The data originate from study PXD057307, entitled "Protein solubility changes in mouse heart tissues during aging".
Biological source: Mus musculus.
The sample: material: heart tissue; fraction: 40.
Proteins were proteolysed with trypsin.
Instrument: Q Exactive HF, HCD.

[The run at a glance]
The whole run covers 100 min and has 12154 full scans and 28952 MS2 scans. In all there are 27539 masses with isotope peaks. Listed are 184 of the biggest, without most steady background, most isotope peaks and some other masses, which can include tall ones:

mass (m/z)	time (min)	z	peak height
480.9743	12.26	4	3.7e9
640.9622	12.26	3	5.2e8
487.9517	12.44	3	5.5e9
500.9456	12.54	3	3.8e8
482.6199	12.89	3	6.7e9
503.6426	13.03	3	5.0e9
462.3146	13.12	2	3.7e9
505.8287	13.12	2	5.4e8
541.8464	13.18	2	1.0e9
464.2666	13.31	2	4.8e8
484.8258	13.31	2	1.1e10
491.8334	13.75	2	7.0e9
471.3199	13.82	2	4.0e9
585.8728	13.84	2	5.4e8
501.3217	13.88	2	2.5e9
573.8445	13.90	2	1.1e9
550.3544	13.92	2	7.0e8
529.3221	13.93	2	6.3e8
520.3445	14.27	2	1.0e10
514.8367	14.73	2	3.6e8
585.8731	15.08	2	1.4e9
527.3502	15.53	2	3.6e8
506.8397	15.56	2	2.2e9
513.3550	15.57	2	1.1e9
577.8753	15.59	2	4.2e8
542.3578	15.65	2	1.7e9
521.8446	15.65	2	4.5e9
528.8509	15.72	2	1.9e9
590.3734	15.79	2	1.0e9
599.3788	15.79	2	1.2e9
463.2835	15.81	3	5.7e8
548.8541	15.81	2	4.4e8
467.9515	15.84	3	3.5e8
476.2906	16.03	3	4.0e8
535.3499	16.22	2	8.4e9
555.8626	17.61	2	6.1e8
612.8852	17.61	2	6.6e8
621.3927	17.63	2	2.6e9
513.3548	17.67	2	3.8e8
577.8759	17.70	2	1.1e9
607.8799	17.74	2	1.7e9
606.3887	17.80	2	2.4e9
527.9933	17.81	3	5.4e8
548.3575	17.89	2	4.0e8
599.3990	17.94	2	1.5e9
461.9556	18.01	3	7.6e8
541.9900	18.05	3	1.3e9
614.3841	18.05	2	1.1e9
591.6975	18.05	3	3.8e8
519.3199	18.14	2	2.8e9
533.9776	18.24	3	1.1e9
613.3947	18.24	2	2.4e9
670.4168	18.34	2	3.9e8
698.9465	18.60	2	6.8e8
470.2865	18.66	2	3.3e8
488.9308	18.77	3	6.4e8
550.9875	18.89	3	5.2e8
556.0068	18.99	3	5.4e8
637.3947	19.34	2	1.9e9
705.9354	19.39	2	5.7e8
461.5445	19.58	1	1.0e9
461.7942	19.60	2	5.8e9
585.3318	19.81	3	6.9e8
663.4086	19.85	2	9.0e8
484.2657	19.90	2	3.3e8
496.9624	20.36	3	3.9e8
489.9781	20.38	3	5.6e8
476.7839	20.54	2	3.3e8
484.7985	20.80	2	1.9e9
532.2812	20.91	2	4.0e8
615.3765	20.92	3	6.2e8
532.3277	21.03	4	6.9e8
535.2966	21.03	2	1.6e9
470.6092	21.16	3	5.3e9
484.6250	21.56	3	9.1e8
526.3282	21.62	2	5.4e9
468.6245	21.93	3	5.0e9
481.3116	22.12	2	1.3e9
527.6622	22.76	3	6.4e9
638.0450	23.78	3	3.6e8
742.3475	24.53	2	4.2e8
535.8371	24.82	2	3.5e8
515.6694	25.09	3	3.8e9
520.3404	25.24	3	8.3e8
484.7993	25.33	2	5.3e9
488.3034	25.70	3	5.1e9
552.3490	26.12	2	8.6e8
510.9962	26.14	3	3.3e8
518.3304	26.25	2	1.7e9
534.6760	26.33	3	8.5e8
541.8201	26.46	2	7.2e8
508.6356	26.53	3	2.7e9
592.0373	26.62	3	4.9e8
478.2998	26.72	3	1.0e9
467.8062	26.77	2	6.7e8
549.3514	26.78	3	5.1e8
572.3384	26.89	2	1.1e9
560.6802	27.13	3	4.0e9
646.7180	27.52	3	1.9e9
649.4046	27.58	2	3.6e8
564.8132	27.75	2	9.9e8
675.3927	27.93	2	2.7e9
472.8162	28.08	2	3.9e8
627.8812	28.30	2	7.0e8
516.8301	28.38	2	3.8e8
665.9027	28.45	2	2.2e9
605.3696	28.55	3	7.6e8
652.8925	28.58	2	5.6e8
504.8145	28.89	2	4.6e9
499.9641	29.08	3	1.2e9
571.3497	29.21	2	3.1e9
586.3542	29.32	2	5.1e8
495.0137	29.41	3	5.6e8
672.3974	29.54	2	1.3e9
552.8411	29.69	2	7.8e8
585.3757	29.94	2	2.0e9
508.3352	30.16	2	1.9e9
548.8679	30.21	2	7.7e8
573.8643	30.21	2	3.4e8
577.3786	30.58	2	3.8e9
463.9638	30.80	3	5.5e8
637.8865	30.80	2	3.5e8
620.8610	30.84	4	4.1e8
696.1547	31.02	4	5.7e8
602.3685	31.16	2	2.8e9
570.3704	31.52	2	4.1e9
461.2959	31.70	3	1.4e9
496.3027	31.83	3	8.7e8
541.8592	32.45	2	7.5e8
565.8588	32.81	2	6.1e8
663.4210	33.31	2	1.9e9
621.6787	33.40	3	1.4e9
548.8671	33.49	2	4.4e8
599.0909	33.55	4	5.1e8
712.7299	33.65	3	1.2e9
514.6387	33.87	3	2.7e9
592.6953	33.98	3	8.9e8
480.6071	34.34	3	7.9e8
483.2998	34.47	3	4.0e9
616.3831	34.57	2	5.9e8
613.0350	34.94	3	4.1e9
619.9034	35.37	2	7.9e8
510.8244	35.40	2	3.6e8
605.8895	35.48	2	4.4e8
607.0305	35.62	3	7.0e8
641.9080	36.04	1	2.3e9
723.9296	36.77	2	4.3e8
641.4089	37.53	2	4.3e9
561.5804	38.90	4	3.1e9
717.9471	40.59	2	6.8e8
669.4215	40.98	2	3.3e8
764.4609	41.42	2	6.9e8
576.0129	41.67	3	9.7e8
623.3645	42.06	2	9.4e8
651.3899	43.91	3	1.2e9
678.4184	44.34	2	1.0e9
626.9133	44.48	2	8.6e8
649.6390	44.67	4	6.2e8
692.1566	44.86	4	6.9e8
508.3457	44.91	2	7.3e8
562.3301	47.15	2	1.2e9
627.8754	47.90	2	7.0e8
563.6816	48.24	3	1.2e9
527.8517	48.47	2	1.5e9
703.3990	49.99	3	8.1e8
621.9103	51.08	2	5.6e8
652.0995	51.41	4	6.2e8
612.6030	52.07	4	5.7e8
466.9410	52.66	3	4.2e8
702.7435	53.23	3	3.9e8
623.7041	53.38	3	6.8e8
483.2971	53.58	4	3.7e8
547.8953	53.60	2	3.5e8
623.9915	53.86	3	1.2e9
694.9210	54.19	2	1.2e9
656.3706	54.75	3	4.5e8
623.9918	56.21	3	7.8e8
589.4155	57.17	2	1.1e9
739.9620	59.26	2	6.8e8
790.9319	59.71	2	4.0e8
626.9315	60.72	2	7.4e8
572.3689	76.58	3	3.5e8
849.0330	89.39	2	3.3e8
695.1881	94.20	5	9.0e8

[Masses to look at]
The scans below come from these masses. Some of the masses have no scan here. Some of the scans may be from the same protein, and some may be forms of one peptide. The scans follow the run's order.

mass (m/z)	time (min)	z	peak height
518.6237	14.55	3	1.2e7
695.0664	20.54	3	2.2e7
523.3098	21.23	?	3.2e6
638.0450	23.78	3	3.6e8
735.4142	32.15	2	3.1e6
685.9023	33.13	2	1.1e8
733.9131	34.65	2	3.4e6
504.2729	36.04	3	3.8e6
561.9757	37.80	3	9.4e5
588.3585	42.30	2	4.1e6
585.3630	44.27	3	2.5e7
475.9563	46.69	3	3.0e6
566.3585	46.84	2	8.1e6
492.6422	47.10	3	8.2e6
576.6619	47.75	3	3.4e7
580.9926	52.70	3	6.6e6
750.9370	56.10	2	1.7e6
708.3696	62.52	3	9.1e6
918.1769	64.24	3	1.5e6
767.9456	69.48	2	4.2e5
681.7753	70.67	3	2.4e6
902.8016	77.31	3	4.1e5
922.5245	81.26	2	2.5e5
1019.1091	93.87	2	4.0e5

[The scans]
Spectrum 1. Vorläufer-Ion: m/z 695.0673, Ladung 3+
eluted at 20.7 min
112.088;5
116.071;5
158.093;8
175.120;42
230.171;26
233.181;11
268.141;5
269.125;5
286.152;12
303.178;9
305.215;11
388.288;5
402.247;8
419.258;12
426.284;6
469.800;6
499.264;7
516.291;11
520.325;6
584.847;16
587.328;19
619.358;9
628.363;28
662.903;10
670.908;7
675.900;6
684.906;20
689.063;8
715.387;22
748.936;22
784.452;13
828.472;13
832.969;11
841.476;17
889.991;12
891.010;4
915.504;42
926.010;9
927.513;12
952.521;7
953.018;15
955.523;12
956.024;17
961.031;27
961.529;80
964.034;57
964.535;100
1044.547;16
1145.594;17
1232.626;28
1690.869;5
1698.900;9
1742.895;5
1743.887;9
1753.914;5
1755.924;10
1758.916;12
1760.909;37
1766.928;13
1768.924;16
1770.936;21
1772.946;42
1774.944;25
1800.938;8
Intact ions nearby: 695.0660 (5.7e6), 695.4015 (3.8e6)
Fragment annotation: 175.120 y1 +R, 303.178 y2 +Q, 402.247 y3 +V, 516.291 y4 +N, 587.328 y5 +A, 715.387 y6 +Q, 828.472 y7 +L, 915.504 y8 +S, 1044.547 y9 +E, 1145.594 y10 +T, 1232.626 y11 +S, 832.969 y12 2+ +K(tmtpro), 419.258 b1 +(tmtpro)-N, 426.284 b2 2+ +K(tmtpro), 469.800 b3 2+ +S, 520.325 b4 2+ +T, 584.847 b5 2+ +E, 628.363 b6 2+ +S, 684.906 b7 2+ +L, 748.936 b8 2+ +Q, 784.452 b9 2+ +A, 841.476 b10 2+ +N, 891.010 b11 2+ +V, 158.093 y1-NH3, 286.152 y2-NH3, 499.264 y4-NH3, 619.358 b6-H2O 2+, 675.900 b7-H2O 2+, 689.063 parent-H2O 3+, 112.088 imm. R-NH3, 305.215 intact tag
Potential peptides:
1) (tmtpro)-NK(tmtpro)STESLQANVQR, 99%

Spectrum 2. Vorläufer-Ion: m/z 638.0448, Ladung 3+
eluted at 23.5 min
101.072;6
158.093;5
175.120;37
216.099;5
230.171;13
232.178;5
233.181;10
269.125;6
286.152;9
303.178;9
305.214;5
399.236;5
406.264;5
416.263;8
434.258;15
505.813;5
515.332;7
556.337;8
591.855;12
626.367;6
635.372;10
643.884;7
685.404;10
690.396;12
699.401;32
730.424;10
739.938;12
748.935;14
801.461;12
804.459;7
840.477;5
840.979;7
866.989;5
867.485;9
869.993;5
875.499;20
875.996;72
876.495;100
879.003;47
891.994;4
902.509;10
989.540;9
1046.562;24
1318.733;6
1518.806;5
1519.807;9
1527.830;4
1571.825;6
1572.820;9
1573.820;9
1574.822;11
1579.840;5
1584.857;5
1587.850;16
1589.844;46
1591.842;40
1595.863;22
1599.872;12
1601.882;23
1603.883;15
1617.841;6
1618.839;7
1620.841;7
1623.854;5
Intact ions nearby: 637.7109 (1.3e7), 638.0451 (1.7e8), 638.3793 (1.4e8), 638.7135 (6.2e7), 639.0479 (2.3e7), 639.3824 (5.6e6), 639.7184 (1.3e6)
Fragment annotation: 175.120 y1 +R, 303.178 y2 +Q, 416.263 y3 +L, 515.332 y4 +V, 730.424 y6 +SQ, 801.461 y7 +A, 902.509 y8 +T, 989.540 y9 +S, 1046.562 y10 +G, 739.938 y11 2+ +K(tmtpro), 434.258 b1 +(tmtpro)-E, 505.813 b4 2+ +K(tmtpro)GS, 556.337 b5 2+ +T, 591.855 b6 2+ +A, 635.372 b7 2+ +S, 699.401 b8 2+ +Q, 748.935 b9 2+ +V, 158.093 y1-NH3, 286.152 y2-NH3, 399.236 y3-NH3, 626.367 y5-NH3, 690.396 b8-H2O 2+, 406.264 a1, 101.072 imm. Q, 305.214 intact tag
Potential peptides:
1) (tmtpro)-EK(tmtpro)GSTASQVLQR, 99%

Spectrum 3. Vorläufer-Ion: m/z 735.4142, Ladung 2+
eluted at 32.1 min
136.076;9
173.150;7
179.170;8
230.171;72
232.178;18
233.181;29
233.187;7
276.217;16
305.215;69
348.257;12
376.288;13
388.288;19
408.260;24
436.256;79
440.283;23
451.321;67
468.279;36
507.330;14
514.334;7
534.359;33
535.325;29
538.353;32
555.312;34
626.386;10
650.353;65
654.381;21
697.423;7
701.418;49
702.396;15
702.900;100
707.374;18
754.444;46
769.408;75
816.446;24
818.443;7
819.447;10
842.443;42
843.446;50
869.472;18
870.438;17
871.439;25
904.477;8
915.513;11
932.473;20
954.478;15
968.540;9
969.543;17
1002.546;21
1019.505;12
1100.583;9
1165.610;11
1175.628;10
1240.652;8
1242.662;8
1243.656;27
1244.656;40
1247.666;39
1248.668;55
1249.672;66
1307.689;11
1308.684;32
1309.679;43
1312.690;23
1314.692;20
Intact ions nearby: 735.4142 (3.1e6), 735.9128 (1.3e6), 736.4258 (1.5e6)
Fragment annotation: 451.321 y1 +K(tmtpro), 538.353 y2 +S, 701.418 y3 +Y, 816.446 y4 +D, 915.513 y5 +V, 1002.546 y6 +S, 468.279 b1 +(tmtpro)-Y, 555.312 b2 +S, 654.381 b3 +V, 769.408 b4 +D, 932.473 b5 +Y, 1019.505 b6 +S, 440.283 a1, 626.386 a3, 904.477 a5, 136.076 imm. Y, 305.215 intact tag
Potential peptides:
1) (tmtpro)-YSVDYSK(tmtpro), 99%
Probable second peptide in the scan: (tmtpro)-MVDGYM(ox)K(tmtpro) (2+), giving 535.325 b2, 650.353 b3, 707.374 b4, 818.443 y4, 870.438 b5

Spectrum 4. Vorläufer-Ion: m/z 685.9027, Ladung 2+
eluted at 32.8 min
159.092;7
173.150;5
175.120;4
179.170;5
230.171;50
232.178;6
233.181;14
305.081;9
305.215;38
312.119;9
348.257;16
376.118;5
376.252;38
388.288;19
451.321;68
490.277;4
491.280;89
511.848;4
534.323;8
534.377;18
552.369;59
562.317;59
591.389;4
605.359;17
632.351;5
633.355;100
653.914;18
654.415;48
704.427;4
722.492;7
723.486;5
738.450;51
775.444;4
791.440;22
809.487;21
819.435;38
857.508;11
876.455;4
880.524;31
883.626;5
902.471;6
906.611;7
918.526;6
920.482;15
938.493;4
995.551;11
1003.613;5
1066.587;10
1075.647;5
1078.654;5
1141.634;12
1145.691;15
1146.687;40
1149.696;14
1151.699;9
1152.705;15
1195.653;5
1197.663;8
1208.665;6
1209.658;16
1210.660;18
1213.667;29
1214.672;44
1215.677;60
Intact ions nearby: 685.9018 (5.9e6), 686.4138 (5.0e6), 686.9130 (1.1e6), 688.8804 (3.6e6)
Fragment annotation: 451.321 y1 +K(tmtpro), 552.369 y2 +T, 738.450 y3 +W, 809.487 y4 +A, 880.524 y5 +A, 995.551 y6 +D, 376.252 b1 +(tmtpro)-A, 491.280 b2 +D, 562.317 b3 +A, 633.355 b4 +A, 819.435 b5 +W, 920.482 b6 +T, 902.471 b6-H2O, 348.257 a1, 534.323 a3, 605.359 a4, 791.440 a5, 159.092 imm. W, 305.215 intact tag
Potential peptides:
1) (tmtpro)-ADAAWTK(tmtpro), 99%

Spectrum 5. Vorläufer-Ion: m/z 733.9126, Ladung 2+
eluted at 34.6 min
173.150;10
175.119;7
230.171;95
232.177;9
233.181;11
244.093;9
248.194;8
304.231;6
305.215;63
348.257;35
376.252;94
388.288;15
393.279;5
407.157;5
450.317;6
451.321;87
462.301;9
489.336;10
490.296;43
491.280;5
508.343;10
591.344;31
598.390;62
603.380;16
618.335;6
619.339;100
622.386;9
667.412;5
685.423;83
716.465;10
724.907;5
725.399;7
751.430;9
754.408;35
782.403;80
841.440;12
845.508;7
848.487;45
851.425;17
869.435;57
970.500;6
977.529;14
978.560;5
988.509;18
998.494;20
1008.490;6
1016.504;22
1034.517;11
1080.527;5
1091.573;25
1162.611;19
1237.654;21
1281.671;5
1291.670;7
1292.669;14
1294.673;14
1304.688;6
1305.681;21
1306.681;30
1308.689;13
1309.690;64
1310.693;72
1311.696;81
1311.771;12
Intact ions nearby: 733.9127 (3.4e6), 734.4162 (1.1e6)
Fragment annotation: 451.321 y1 +K(tmtpro), 598.390 y2 +F, 685.423 y3 +S, 848.487 y4 +Y, 977.529 y5 +E, 1091.573 y6 +N, 376.252 b1 +(tmtpro)-A, 490.296 b2 +N, 619.339 b3 +E, 782.403 b4 +Y, 869.435 b5 +S, 1016.504 b6 +F, 667.412 y3-H2O, 851.425 b5-H2O, 998.494 b6-H2O, 348.257 a1, 462.301 a2, 591.344 a3, 754.408 a4, 841.440 a5, 988.509 a6, 724.907 parent-H2O 2+, 725.399 parent-NH3 2+, 244.093 int NE, 407.157 int NEY, 305.215 intact tag
Potential peptides:
1) (tmtpro)-ANEYSFK(tmtpro), 99%

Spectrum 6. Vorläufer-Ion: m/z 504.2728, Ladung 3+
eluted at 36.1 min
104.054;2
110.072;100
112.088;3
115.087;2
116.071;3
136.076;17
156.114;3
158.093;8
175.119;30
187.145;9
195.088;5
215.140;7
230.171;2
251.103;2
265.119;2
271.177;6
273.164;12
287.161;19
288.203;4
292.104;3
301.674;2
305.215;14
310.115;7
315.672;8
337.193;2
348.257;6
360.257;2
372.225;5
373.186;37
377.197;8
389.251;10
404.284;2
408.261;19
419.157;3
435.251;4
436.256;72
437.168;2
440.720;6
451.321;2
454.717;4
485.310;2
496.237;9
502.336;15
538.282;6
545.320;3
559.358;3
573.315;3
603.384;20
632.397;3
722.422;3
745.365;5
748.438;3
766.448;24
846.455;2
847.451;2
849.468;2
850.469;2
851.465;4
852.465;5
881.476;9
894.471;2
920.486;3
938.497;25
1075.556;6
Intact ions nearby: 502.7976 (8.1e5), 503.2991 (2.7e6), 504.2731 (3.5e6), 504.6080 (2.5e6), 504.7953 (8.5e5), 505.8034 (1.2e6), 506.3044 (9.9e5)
Fragment annotation: 175.119 y1 +R, 288.203 y2 +L, 389.251 y3 +T, 502.336 y4 +L, 603.384 y5 +T, 766.448 y6 +Y, 881.476 y7 +D, 938.497 y8 +G, 1075.556 y9 +H, 538.282 y9 2+, 436.256 b1 +(tmtpro)-M, 573.315 b2 +H, 287.161 b2 2+, 315.672 b3 2+ +G, 745.365 b4 +D, 373.186 b4 2+, 454.717 b5 2+ +Y, 158.093 y1-NH3, 271.177 y2-NH3, 372.225 y3-NH3, 485.310 y4-NH3, 748.438 y6-H2O, 920.486 y8-H2O, 496.237 b6-H2O 2+, 408.261 a1, 545.320 a2, 187.145 int TL-CO, 195.088 int HG, 215.140 int TL, 265.119 int YT, 310.115 int HGD, 437.168 int GDYT, 104.054 imm. M, 110.072 imm. H, 112.088 imm. R-NH3, 136.076 imm. Y, 305.215 intact tag
Potential peptides:
1) (tmtpro)-MHGDYTLTLR, 99%

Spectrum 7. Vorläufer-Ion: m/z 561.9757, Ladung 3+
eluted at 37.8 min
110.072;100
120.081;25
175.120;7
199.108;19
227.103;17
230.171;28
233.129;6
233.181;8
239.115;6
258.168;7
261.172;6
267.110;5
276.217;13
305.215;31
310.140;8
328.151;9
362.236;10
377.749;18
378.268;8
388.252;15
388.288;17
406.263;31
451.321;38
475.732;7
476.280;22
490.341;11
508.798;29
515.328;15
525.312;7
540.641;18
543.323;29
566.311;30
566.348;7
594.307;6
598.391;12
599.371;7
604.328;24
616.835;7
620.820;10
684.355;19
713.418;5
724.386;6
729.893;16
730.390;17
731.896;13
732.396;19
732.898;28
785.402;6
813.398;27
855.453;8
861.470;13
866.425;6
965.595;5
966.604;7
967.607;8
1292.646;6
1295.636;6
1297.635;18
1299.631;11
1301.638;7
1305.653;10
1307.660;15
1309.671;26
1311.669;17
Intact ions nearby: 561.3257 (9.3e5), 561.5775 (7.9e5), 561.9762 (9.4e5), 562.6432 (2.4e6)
Fragment annotation: 451.321 y1 +K(tmtpro), 598.391 y2 +F, 377.749 y3 2+ +R, 508.798 y5 2+ +FD, 566.311 y6 2+ +D, 616.835 y7 2+ +T, 604.328 b3-CH4SO, 866.425 b5-CH4SO, 540.641 parent-CH4SO 3+, 120.081 imm. F, 305.215 intact tag
Potential peptides:
1) (tmtpro)-M(ox)TDFDRFK(tmtpro), 85%
2) something unlisted, 15%

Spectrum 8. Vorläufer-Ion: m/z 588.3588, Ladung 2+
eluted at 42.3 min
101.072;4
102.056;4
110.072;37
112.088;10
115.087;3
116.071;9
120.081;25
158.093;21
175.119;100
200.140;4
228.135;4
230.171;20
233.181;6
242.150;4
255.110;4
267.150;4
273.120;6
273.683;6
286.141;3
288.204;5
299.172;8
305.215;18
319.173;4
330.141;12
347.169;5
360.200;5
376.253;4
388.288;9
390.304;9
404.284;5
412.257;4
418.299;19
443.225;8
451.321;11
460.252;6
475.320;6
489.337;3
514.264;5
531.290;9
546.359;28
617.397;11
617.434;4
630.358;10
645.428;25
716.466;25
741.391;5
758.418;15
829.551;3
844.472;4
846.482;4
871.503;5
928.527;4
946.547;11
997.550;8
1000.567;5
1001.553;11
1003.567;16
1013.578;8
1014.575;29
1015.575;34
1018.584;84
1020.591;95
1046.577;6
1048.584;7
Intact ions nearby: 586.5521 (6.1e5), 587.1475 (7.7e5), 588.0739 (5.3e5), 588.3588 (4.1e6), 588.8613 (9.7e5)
Fragment annotation: 175.119 y1 +R, 347.169 y3 +GD, 460.252 y4 +L, 531.290 y5 +A, 630.358 y6 +V, 758.418 y7 +Q, 418.299 b1 +(tmtpro)-L, 546.359 b2 +Q, 645.428 b3 +V, 716.466 b4 +A, 829.551 b5 +L, 158.093 y1-NH3, 273.120 y2-NH3, 330.141 y3-NH3, 443.225 y4-NH3, 514.264 y5-NH3, 741.391 y7-NH3, 390.304 a1, 617.434 a3, 242.150 int ALG, 286.141 int LGD, 299.172 int QVA, 412.257 int QVAL, 101.072 imm. Q, 112.088 imm. R-NH3, 305.215 intact tag
Potential peptides:
1) (tmtpro)-LQVALGDR, 99%

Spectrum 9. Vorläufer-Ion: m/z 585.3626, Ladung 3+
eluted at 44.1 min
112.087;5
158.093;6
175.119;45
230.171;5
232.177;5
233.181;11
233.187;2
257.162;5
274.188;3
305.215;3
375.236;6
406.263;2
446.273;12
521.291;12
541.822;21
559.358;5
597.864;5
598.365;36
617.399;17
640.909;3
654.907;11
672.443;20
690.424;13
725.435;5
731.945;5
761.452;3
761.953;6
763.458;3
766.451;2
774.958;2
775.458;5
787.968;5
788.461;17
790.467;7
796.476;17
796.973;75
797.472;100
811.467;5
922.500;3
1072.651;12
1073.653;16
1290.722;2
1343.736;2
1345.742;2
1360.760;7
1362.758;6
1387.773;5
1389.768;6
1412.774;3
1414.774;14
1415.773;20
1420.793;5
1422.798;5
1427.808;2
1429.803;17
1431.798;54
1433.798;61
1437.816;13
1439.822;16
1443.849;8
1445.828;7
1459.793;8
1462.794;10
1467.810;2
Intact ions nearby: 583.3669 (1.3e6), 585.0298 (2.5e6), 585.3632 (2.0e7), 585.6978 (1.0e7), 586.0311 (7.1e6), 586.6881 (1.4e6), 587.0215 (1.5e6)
Fragment annotation: 175.119 y1 +R, 274.188 y2 +V, 375.236 y3 +T, 446.273 y4 +A, 559.358 y5 +I, 672.443 y6 +L, 617.399 y8 2+ +K(tmtpro)E, 406.263 b1 +(tmtpro)-T, 521.291 b2 +D, 541.822 b4 2+ +K(tmtpro)E, 598.365 b5 2+ +L, 654.907 b6 2+ +I, 690.424 b7 2+ +A, 158.093 y1-NH3, 257.162 y2-NH3, 731.945 b8-H2O 2+, 790.467 int DK(tmtpro)EL, 112.087 imm. R-NH3, 305.215 intact tag
Potential peptides:
1) (tmtpro)-TDK(tmtpro)ELIATVR, 99%

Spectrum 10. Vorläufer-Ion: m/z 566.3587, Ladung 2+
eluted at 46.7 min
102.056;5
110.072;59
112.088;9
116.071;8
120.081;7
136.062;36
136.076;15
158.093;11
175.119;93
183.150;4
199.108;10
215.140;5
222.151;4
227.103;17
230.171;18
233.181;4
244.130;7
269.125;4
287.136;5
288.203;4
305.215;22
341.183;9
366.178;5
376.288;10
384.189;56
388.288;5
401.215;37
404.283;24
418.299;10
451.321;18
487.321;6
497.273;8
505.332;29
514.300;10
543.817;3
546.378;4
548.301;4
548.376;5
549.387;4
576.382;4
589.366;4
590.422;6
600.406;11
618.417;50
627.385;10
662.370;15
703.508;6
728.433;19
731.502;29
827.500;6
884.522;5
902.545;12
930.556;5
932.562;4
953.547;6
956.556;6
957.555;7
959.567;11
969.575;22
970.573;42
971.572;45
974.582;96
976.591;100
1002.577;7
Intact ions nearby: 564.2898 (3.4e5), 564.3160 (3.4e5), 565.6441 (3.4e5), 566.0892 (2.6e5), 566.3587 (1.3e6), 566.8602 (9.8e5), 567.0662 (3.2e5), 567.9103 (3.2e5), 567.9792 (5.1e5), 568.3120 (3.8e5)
Fragment annotation: 175.119 y1 +R, 401.215 y3 +PE, 514.300 y4 +L, 627.385 y5 +L, 728.433 y6 +T, 404.283 b1 +(tmtpro)-V, 505.332 b2 +T, 618.417 b3 +L, 731.502 b4 +L, 158.093 y1-NH3, 287.136 y2-NH3, 384.189 y3-NH3, 497.273 y4-NH3, 487.321 b2-H2O, 600.406 b3-H2O, 376.288 a1, 590.422 a3, 703.508 a4, 102.056 imm. E, 112.088 imm. R-NH3, 305.215 intact tag
Potential peptides:
1) (tmtpro)-VTLLPER, 98%

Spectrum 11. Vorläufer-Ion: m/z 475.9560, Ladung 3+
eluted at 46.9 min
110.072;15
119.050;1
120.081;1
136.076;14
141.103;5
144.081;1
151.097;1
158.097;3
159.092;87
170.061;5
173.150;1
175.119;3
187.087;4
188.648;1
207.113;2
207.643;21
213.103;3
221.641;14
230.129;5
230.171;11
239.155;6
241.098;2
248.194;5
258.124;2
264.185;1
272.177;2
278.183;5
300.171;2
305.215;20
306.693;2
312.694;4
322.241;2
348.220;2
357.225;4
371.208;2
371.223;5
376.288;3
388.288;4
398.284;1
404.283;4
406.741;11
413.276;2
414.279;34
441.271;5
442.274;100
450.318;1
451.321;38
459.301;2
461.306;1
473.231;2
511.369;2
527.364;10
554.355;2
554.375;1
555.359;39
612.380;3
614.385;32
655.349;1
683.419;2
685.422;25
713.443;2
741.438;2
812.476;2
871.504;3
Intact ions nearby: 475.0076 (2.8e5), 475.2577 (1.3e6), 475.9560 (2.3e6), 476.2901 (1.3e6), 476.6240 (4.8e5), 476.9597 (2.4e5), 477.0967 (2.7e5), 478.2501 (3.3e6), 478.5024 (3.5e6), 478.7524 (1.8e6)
Fragment annotation: 451.321 y1 +K(tmtpro), 871.504 y5, 442.274 b1 +(tmtpro)-H, 221.641 b1 2+, 555.359 b2 +L, 278.183 b2 2+, 612.380 b3 +G, 306.693 b3 2+, 414.279 a1, 527.364 a2, 110.072 imm. H, 305.215 intact tag
Potential peptides:
1) (tmtpro)-HLGEPHK(tmtpro), 75%
2) something unlisted, 25%

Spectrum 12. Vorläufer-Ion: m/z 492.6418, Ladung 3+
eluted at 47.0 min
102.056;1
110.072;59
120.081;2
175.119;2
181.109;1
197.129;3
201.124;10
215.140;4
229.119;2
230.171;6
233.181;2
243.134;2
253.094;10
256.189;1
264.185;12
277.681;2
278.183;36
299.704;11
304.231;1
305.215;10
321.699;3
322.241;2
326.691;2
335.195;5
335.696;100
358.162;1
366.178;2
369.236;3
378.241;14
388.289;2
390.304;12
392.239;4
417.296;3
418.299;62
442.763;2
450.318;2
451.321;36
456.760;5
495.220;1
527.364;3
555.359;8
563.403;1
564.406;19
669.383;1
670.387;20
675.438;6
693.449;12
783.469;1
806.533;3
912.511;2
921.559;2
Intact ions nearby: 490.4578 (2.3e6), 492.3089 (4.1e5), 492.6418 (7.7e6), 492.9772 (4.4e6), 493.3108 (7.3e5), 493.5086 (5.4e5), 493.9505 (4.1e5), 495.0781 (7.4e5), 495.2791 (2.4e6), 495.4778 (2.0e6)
Fragment annotation: 451.321 y1 +K(tmtpro), 564.406 y2 +I, 693.449 y3 +E, 806.533 y4 +I, 921.559 y5 +D, 418.299 b1 +(tmtpro)-L, 555.359 b2 +H, 278.183 b2 2+, 670.387 b3 +D, 335.696 b3 2+, 783.469 b4 +I, 392.239 b4 2+, 912.511 b5 +E, 456.760 b5 2+, 675.438 y3-H2O, 326.691 b3-H2O 2+, 390.304 a1, 527.364 a2, 201.124 int DI-CO, 215.140 int IE-CO, 229.119 int DI, 243.134 int IE, 253.094 int HD, 358.162 int DIE, 366.178 int HDI, 495.220 int HDIE, 102.056 imm. E, 110.072 imm. H, 305.215 intact tag
Potential peptides:
1) (tmtpro)-LHDIEIK(tmtpro), 35%
2) (tmtpro)-LHDLELK(tmtpro), 30%
3) (tmtpro)-IHDLEIK(tmtpro), 30%
I/L variants: identical fragment masses.

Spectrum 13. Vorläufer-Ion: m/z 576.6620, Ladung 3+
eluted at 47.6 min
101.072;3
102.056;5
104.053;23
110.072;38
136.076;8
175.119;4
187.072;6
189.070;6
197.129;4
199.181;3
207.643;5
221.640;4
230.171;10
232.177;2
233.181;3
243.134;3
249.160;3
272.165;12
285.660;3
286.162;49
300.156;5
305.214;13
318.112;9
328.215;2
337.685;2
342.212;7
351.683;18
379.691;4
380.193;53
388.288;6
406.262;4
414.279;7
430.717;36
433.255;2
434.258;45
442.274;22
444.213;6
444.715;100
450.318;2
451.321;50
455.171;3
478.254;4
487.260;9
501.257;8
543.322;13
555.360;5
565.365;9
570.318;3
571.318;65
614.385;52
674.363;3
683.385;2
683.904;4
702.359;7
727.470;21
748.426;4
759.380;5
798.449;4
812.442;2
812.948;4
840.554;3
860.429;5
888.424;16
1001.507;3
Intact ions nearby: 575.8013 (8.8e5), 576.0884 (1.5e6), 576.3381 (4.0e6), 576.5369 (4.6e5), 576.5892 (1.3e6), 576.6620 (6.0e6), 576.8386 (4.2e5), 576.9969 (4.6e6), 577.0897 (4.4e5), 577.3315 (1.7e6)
Fragment annotation: 451.321 y1 +K(tmtpro), 614.385 y2 +Y, 727.470 y3 +L, 840.554 y4 +I, 434.258 b1 +(tmtpro)-E, 571.318 b2 +H, 286.162 b2 2+, 702.359 b3 +M, 351.683 b3 2+, 759.380 b4 +G, 380.193 b4 2+, 888.424 b5 +E, 444.715 b5 2+, 1001.507 b6 +I, 501.257 b6 2+, 406.262 a1, 543.322 a2, 674.363 a3, 860.429 a5, 187.072 int GE, 189.070 int MG, 243.134 int EI, 300.156 int GEI, 318.112 int MGE, 455.171 int HMGE, 102.056 imm. E, 104.053 imm. M, 110.072 imm. H, 136.076 imm. Y, 305.214 intact tag
Potential peptides:
1) (tmtpro)-EHMGEILYK(tmtpro), 99%

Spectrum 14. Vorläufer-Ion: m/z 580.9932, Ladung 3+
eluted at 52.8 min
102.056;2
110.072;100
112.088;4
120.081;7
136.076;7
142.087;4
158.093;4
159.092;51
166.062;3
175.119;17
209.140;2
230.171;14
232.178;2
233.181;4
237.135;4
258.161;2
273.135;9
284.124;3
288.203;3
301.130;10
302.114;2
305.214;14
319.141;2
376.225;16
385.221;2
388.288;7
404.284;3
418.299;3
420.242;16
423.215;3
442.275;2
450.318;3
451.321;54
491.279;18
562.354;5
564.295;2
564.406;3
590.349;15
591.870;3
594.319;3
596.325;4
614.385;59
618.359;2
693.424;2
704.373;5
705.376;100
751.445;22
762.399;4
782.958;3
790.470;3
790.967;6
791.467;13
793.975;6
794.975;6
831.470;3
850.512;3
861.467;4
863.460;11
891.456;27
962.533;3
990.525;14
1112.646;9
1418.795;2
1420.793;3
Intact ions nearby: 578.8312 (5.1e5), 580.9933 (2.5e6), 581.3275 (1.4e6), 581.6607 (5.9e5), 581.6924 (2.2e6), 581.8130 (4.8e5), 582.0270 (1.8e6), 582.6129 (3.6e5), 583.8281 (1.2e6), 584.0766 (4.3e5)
Fragment annotation: 451.321 y1 +K(tmtpro), 614.385 y2 +Y, 751.445 y3 +H, 376.225 y3 2+, 850.512 y4 +V, 420.242 b1 +(tmtpro)-D, 491.279 b2 +A, 590.349 b3 +V, 705.376 b4 +D, 891.456 b5 +W, 990.525 b6 +V, 564.295 b7 2+ +H, 562.354 a3, 863.460 a5, 962.533 a6, 209.140 int VH-CO, 237.135 int VH, 273.135 int HY-CO, 301.130 int HY, 302.114 int DW, 423.215 int WVH, 110.072 imm. H, 136.076 imm. Y, 159.092 imm. W, 305.214 intact tag
Potential peptides:
1) (tmtpro)-DAVDWVHYK(tmtpro), 99%

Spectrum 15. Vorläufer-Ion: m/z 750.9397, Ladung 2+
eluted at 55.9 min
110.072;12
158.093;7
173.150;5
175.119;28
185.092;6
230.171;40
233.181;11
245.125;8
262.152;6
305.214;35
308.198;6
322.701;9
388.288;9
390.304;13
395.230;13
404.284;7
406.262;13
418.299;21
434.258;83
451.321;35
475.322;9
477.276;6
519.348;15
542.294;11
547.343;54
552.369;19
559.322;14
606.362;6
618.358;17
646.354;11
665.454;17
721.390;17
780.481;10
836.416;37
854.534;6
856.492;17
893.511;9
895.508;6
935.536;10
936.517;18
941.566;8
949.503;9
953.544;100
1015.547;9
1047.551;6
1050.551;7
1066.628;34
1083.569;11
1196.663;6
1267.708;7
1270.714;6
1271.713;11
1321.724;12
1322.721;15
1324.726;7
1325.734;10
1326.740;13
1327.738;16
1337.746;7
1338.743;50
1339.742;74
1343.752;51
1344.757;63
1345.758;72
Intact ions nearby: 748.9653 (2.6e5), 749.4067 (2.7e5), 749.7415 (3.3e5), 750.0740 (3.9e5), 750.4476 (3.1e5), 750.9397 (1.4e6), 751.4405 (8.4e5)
Fragment annotation: 451.321 y1 +K(tmtpro), 552.369 y2 +T, 665.454 y3 +L, 780.481 y4 +D, 895.508 y5 +D, 1083.569 y7 +GM, 542.294 y7 2+, 418.299 b1 +(tmtpro)-L, 475.322 b2 +G, 606.362 b3 +M, 721.390 b4 +D, 836.416 b5 +D, 949.503 b6 +L, 1050.551 b7 +T, 390.304 a1, 305.214 intact tag
Potential peptides:
1) (tmtpro)-LGMDDLTK(tmtpro), 95%
Probable second peptide in the scan: (tmtpro)-ELPPLSPSLSR (2+), giving 175.119 y1, 262.152 y2, 547.343 b2, 559.322 y5, 646.354 y6, 854.534 b5, 856.492 y8, 941.566 b6, 953.544 y9, 1066.628 y10

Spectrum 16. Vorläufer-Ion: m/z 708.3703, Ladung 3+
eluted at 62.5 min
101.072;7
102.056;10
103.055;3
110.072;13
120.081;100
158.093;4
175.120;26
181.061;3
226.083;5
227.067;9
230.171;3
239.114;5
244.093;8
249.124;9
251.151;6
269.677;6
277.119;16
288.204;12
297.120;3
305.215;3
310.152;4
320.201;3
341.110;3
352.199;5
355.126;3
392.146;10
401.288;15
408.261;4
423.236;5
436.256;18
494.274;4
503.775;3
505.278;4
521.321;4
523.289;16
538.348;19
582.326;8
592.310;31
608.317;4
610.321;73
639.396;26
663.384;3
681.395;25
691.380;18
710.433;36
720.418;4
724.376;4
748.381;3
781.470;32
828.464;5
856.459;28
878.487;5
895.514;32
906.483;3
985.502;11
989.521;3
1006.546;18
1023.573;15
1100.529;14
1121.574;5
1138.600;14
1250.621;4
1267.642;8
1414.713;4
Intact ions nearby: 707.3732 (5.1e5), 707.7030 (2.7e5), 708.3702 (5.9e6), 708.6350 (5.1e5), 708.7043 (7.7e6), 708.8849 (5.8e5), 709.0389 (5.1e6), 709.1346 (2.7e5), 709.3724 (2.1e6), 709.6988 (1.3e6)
Fragment annotation: 175.120 y1 +R, 288.204 y2 +I, 401.288 y3 +L, 538.348 y4 +H, 269.677 y4 2+, 639.396 y5 +T, 320.201 y5 2+, 710.433 y6 +A, 781.470 y7 +A, 895.514 y8 +N, 1023.573 y9 +Q, 1138.600 y10 +D, 1267.642 y11 +E, 1414.713 y12 +F, 436.256 b1 +(tmtpro)-M, 523.289 b2 +S, 610.321 b3 +S, 856.459 b5 +VF, 985.502 b6 +E, 1100.529 b7 +D, 158.093 y1-NH3, 521.321 y4-NH3, 878.487 y8-NH3, 1006.546 y9-NH3, 503.775 y9-NH3 2+, 1121.574 y10-NH3, 1250.621 y11-NH3, 748.381 y13-H2O 2+, 505.278 b2-H2O, 592.310 b3-H2O, 691.380 b4-H2O, 408.261 a1, 582.326 a3, 828.464 a5, 239.114 int TH, 244.093 int DQ, 249.124 int FE-CO, 251.151 int HL, 277.119 int FE, 310.152 int ATH, 352.199 int THL, 392.146 int FED, 423.236 int ATHL, 101.072 imm. Q, 102.056 imm. E, 110.072 imm. H, 120.081 imm. F, 305.215 intact tag
Potential peptides:
1) (tmtpro)-MSSVFEDQNAATHLIR, 99%

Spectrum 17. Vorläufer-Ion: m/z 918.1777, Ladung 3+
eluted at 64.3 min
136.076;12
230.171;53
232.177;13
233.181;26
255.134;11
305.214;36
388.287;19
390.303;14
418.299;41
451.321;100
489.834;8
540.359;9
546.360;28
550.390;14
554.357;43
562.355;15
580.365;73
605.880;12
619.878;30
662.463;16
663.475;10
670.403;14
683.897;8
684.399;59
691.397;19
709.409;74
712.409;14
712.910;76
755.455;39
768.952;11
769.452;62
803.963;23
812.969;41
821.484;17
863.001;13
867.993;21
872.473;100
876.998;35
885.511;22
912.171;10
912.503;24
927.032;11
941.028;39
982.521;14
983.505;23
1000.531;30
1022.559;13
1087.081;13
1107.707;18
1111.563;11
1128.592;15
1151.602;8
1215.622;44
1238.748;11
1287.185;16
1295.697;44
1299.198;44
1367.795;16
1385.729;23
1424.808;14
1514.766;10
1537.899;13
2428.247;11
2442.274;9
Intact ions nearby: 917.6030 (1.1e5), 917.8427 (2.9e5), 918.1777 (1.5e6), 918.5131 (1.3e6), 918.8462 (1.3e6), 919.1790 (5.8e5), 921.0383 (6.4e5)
Fragment annotation: 451.321 y1 +K(tmtpro), 580.365 y2 +E, 709.409 y3 +E, 872.473 y4 +Y, 1000.531 y5 +Q, 1128.592 y6 +Q, 1215.622 y7 +S, 1385.729 y9 +GL, 1514.766 y10 +E, 418.299 b1 +(tmtpro)-L, 546.360 b2 +Q, 489.834 b3 2+ +K(tmtpro), 1107.707 b4 +E, 554.357 b4 2+, 1238.748 b5 +M, 619.878 b5 2+, 1367.795 b6 +E, 684.399 b6 2+, 1424.808 b7 +G, 712.910 b7 2+, 1537.899 b8 +L, 769.452 b8 2+, 812.969 b9 2+ +S, 876.998 b10 2+ +Q, 941.028 b11 2+ +Q, 1022.559 b12 2+ +Y, 1087.081 b13 2+ +E, 1151.602 b14 2+ +E, 562.355 y2-H2O, 691.397 y3-H2O, 982.521 y5-H2O, 983.505 y5-NH3, 1111.563 y6-NH3, 803.963 b9-H2O 2+, 867.993 b10-H2O 2+, 390.303 a1, 912.171 parent-H2O 3+, 912.503 parent-NH3 3+, 136.076 imm. Y, 305.214 intact tag
Potential peptides:
1) (tmtpro)-LQK(tmtpro)EMEGLSQQYEEK(tmtpro), 99%

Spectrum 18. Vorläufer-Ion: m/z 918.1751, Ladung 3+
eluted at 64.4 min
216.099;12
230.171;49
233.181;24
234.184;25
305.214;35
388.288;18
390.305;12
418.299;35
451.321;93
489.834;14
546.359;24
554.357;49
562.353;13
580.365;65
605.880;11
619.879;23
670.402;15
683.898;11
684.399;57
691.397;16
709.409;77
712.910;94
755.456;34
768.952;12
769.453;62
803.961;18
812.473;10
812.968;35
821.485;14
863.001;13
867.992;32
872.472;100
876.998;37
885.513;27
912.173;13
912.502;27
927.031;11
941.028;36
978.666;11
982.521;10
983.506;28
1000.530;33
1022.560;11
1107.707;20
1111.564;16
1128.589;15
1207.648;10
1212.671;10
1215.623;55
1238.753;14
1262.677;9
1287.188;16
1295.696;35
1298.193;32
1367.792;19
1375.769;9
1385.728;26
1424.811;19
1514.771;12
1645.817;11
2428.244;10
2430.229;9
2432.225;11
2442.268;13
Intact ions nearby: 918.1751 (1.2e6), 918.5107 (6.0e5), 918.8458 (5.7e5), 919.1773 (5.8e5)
Same precursor as scan 17 and at about the same time. Shared peaks include scan 17's y2, y3, y4, y5, y6, y7, y9 and y10.
Fragment annotation: 451.321 y1 +K(tmtpro), 580.365 y2 +E, 709.409 y3 +E, 872.472 y4 +Y, 1000.530 y5 +Q, 1128.589 y6 +Q, 1215.623 y7 +S, 1385.728 y9 +GL, 1514.771 y10 +E, 1645.817 y11 +M, 418.299 b1 +(tmtpro)-L, 546.359 b2 +Q, 978.666 b3 +K(tmtpro), 489.834 b3 2+, 1107.707 b4 +E, 554.357 b4 2+, 1238.753 b5 +M, 619.879 b5 2+, 1367.792 b6 +E, 684.399 b6 2+, 1424.811 b7 +G, 712.910 b7 2+, 769.453 b8 2+ +L, 812.968 b9 2+ +S, 876.998 b10 2+ +Q, 941.028 b11 2+ +Q, 1022.560 b12 2+ +Y, 562.353 y2-H2O, 691.397 y3-H2O, 982.521 y5-H2O, 983.506 y5-NH3, 1111.564 y6-NH3, 803.961 b9-H2O 2+, 867.992 b10-H2O 2+, 390.305 a1, 912.173 parent-H2O 3+, 912.502 parent-NH3 3+, 216.099 int SQ, 305.214 intact tag
Potential peptides:
1) (tmtpro)-LQK(tmtpro)EMEGLSQQYEEK(tmtpro), 99%

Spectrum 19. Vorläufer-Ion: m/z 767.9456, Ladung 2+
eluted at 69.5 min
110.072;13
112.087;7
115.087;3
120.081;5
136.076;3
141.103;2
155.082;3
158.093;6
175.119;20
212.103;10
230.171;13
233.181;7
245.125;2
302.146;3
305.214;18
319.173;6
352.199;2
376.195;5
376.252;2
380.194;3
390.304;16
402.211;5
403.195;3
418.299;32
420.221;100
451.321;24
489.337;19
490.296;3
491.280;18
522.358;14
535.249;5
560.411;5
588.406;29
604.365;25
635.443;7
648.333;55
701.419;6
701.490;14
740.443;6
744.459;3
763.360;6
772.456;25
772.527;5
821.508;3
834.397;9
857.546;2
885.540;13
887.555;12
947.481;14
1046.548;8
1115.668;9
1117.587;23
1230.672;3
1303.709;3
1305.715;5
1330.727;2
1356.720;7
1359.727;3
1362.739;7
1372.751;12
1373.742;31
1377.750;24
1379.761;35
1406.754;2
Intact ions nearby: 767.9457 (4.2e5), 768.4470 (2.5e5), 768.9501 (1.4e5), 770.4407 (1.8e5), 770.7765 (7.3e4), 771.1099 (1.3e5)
Fragment annotation: 175.119 y1 +R, 319.173 y3 +GS, 420.221 y4 +T, 535.249 y5 +D, 648.333 y6 +L, 763.360 y7 +D, 834.397 y8 +A, 947.481 y9 +I, 1046.548 y10 +V, 1117.587 y11 +A, 418.299 b1 +(tmtpro)-I, 489.337 b2 +A, 588.406 b3 +V, 701.490 b4 +I, 772.527 b5 +A, 887.555 b6 +D, 1115.668 b8 +LD, 158.093 y1-NH3, 245.125 y2-NH3, 302.146 y3-NH3, 402.211 y4-H2O, 403.195 y4-NH3, 390.304 a1, 560.411 a3, 112.087 imm. R-NH3, 305.214 intact tag
Potential peptides:
1) (tmtpro)-IAVIADLDTGSR, 99%

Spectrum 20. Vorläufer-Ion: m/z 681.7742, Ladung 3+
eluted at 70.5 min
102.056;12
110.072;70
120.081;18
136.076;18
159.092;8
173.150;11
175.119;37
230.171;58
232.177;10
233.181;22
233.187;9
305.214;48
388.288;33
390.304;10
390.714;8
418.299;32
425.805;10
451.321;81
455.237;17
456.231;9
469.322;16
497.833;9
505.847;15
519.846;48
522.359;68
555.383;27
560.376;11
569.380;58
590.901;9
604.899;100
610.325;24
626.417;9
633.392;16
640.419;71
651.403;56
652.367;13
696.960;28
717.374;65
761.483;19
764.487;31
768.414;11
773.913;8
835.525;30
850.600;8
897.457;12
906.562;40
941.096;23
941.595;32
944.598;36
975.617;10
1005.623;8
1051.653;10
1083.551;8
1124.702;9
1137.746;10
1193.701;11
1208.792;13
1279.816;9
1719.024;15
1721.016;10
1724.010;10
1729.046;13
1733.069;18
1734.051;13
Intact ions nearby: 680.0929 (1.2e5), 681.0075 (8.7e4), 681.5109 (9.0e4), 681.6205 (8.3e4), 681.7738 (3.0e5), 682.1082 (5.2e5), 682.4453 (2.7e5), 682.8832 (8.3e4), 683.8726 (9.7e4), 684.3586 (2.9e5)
Fragment annotation: 451.321 y1 +K(tmtpro), 522.359 y2 +A, 651.403 y3 +E, 764.487 y4 +L, 835.525 y5 +A, 906.562 y6 +A, 1005.623 y7 +V, 1193.701 y9 +ST, 418.299 b1 +(tmtpro)-L, 850.600 b2 +K(tmtpro), 425.805 b2 2+, 469.322 b3 2+ +S, 519.846 b4 2+ +T, 1137.746 b5 +V, 569.380 b5 2+, 1208.792 b6 +A, 604.899 b6 2+, 1279.816 b7 +A, 640.419 b7 2+, 696.960 b8 2+ +L, 761.483 b9 2+ +E, 633.392 y3-H2O, 560.376 b5-H2O 2+, 390.304 a1, 102.056 imm. E, 305.214 intact tag
Potential peptides:
1) (tmtpro)-LK(tmtpro)STVAALEAK(tmtpro), 99%

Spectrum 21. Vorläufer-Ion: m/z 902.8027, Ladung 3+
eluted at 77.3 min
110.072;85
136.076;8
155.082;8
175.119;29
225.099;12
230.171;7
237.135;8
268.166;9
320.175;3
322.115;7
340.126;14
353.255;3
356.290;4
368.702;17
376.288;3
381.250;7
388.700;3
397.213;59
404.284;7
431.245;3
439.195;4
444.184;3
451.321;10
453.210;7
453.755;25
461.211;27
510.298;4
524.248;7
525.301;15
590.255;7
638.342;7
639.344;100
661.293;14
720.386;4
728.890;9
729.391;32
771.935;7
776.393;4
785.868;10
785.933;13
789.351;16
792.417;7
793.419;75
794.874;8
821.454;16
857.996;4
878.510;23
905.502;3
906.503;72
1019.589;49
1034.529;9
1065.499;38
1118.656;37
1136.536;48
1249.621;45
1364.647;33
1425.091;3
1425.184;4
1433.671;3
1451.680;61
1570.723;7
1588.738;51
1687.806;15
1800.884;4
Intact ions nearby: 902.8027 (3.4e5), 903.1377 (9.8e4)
Fragment annotation: 175.119 y1 +R, 461.211 y5, 590.255 y6 +E, 661.293 y7 +A, 789.351 y8 +Q, 1065.499 y10 +YL, 1136.536 y11 +A, 1249.621 y12 +L, 1364.647 y13 +D, 1451.680 y14 +S, 1588.738 y15 +H, 794.874 y15 2+, 1687.806 y16 +V, 1800.884 y17 +L, 1034.529 y20 2+ +PGL, 525.301 b2 +(tmtpro)-GY, 639.344 b3 +N, 793.419 b5 +PG, 906.503 b6 +L, 1019.589 b7 +L, 1118.656 b8 +V, 729.391 b11 2+ +HSD, 785.933 b12 2+ +L, 821.454 b13 2+ +A, 444.184 y5-NH3, 524.248 y10-H2O 2+, 1433.671 y14-H2O, 1570.723 y15-H2O, 785.868 y15-H2O 2+, 776.393 b5-NH3, 720.386 b11-H2O 2+, 878.510 a6, 155.082 int PG, 225.099 int HS, 237.135 int VH, 268.166 int PGL, 322.115 int HSD-H2O, 340.126 int HSD, 381.250 int PGLL, 439.195 int VHSD, 453.210 int HSDL, 110.072 imm. H, 136.076 imm. Y
Potential peptides:
1) (tmtpro)-GYNPGLLVHSDLAYLQAEGGGDR, 99%

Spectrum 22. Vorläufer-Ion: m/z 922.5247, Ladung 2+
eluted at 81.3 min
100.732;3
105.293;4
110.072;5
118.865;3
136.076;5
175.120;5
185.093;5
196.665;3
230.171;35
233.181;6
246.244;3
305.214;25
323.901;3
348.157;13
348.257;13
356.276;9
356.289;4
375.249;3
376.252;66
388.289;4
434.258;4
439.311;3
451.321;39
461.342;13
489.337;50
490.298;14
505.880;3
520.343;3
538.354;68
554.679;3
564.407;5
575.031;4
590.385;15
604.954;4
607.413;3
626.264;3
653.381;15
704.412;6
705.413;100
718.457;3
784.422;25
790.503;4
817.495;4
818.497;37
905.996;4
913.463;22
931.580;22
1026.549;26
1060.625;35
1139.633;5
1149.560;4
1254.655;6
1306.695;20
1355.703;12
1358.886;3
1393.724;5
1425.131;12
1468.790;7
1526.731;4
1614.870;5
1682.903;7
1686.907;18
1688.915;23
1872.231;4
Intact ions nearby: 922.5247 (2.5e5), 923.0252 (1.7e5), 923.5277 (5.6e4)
Fragment annotation: 451.321 y1 +K(tmtpro), 538.354 y2 +S, 653.381 y3 +D, 784.422 y4 +M, 913.463 y5 +E, 1026.549 y6 +I, 1139.633 y7 +I, 1254.655 y8 +D, 1355.703 y9 +T, 1468.790 y10 +I, 376.252 b1 +(tmtpro)-A, 489.337 b2 +I, 590.385 b3 +T, 705.413 b4 +D, 818.497 b5 +I, 931.580 b6 +I, 1060.625 b7 +E, 1306.695 b9 +MD, 1393.724 b10 +S, 520.343 y2-H2O, 348.257 a1, 461.342 a2, 790.503 a5, 305.214 intact tag
Potential peptides:
1) (tmtpro)-AITDIIEMDSK(tmtpro), 99%

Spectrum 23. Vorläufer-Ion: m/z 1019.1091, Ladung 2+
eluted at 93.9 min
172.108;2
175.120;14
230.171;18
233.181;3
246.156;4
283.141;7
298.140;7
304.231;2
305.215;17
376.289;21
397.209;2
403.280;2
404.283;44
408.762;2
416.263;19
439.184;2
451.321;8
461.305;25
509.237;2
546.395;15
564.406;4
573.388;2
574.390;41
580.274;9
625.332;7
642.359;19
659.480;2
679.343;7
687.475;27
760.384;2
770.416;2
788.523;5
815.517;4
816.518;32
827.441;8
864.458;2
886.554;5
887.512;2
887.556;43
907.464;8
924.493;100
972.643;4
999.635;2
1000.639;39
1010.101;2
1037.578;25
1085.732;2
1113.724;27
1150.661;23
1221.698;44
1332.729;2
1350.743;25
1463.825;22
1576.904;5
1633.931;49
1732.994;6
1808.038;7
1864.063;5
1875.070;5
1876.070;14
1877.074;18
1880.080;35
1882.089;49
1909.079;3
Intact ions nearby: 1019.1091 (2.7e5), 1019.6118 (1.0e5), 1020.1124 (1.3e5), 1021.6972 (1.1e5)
Fragment annotation: 175.120 y1 +R, 246.156 y2 +A, 416.263 y4 +AV, 642.359 y6 +PE, 770.416 y7 +Q, 827.441 y8 +G, 924.493 y9 +P, 1037.578 y10 +L, 1150.661 y11 +L, 1221.698 y12 +A, 1350.743 y13 +E, 1463.825 y14 +L, 1576.904 y15 +L, 1633.931 y16 +G, 404.283 b1 +(tmtpro)-V, 461.305 b2 +G, 574.390 b3 +L, 687.475 b4 +L, 816.518 b5 +E, 887.556 b6 +A, 1000.639 b7 +L, 1113.724 b8 +L, 625.332 y6-NH3, 907.464 y9-NH3, 1332.729 y13-H2O, 376.289 a1, 546.395 a3, 659.480 a4, 788.523 a5, 972.643 a7, 1085.732 a8, 1010.101 parent-H2O 2+, 283.141 int PGQ, 298.140 int PEA, 397.209 int PEAV, 509.237 int PGQPE, 580.274 int PGQPEA, 305.215 intact tag
Potential peptides:
1) (tmtpro)-VGLLEALLPGQPEAVAR, 99%

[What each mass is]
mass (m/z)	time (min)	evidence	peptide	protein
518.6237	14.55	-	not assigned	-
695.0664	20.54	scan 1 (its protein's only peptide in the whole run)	(tmtpro)-NK(tmtpro)STESLQANVQR	Rpl13 (rests on one peptide)
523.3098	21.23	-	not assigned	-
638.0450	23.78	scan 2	(tmtpro)-EK(tmtpro)GSTASQVLQR	Slc25a3
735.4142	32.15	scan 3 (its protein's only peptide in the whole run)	(tmtpro)-YSVDYSK(tmtpro)	Kcnj11 (or a close relative) (rests on one peptide)
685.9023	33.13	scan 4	(tmtpro)-ADAAWTK(tmtpro)	Lrpprc
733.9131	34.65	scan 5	(tmtpro)-ANEYSFK(tmtpro)	Pdp1
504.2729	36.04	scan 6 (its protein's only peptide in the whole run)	(tmtpro)-MHGDYTLTLR	Pik3r1 (rests on one peptide)
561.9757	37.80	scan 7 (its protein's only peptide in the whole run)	(tmtpro)-M(ox)TDFDRFK(tmtpro)	Rpl14 (rests on one peptide)
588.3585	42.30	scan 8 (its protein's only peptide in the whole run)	(tmtpro)-LQVALGDR	Fyco1 (rests on one peptide)
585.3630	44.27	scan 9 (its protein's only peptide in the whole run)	(tmtpro)-TDK(tmtpro)ELIATVR	Flot2 (rests on one peptide)
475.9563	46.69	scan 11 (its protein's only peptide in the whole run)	(tmtpro)-HLGEPHK(tmtpro) (uncertain)	Insig2 (or a close relative), if the peptide is right (rests on one peptide)
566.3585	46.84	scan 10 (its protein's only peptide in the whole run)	(tmtpro)-VTLLPER	Niban1 (rests on one peptide)
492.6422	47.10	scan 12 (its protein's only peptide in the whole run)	(tmtpro)-LHDIEIK(tmtpro) (I or L uncertain)	Nos3 (or a close relative) (rests on one peptide)
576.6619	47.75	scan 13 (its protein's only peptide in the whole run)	(tmtpro)-EHMGEILYK(tmtpro)	Atp6v1a (rests on one peptide)
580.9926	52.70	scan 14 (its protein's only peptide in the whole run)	(tmtpro)-DAVDWVHYK(tmtpro)	Nt5c2 (rests on one peptide)
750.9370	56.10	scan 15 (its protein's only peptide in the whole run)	(tmtpro)-LGMDDLTK(tmtpro)	Pds5b (rests on one peptide)
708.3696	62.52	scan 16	(tmtpro)-MSSVFEDQNAATHLIR	Pdp1
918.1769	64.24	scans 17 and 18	(tmtpro)-LQK(tmtpro)EMEGLSQQYEEK(tmtpro)	Myh11
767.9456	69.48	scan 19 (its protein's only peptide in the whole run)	(tmtpro)-IAVIADLDTGSR	Cant1 (rests on one peptide)
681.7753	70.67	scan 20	(tmtpro)-LK(tmtpro)STVAALEAK(tmtpro)	Myh11
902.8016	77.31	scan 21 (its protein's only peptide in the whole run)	(tmtpro)-GYNPGLLVHSDLAYLQAEGGGDR	Nfkb1 (rests on one peptide)
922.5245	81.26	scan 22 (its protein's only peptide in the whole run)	(tmtpro)-AITDIIEMDSK(tmtpro)	Rabgef1 (rests on one peptide)
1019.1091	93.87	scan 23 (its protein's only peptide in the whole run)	(tmtpro)-VGLLEALLPGQPEAVAR	Gss (rests on one peptide)

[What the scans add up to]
- Scans 5 and 16: 2 peptides of [Pyruvate dehydrogenase [acetyl-transferring]]-phosphatase 1, mitochondrial (Pdp1, Q3UV70). These scans cover residues 91-97 and 469-484 of its 538 residues.
- Scans 17, 18 and 20: 2 peptides of Myosin-11 (Myh11, O08638). These scans cover residues 1397-1411 and 1812-1822 of its 1972 residues.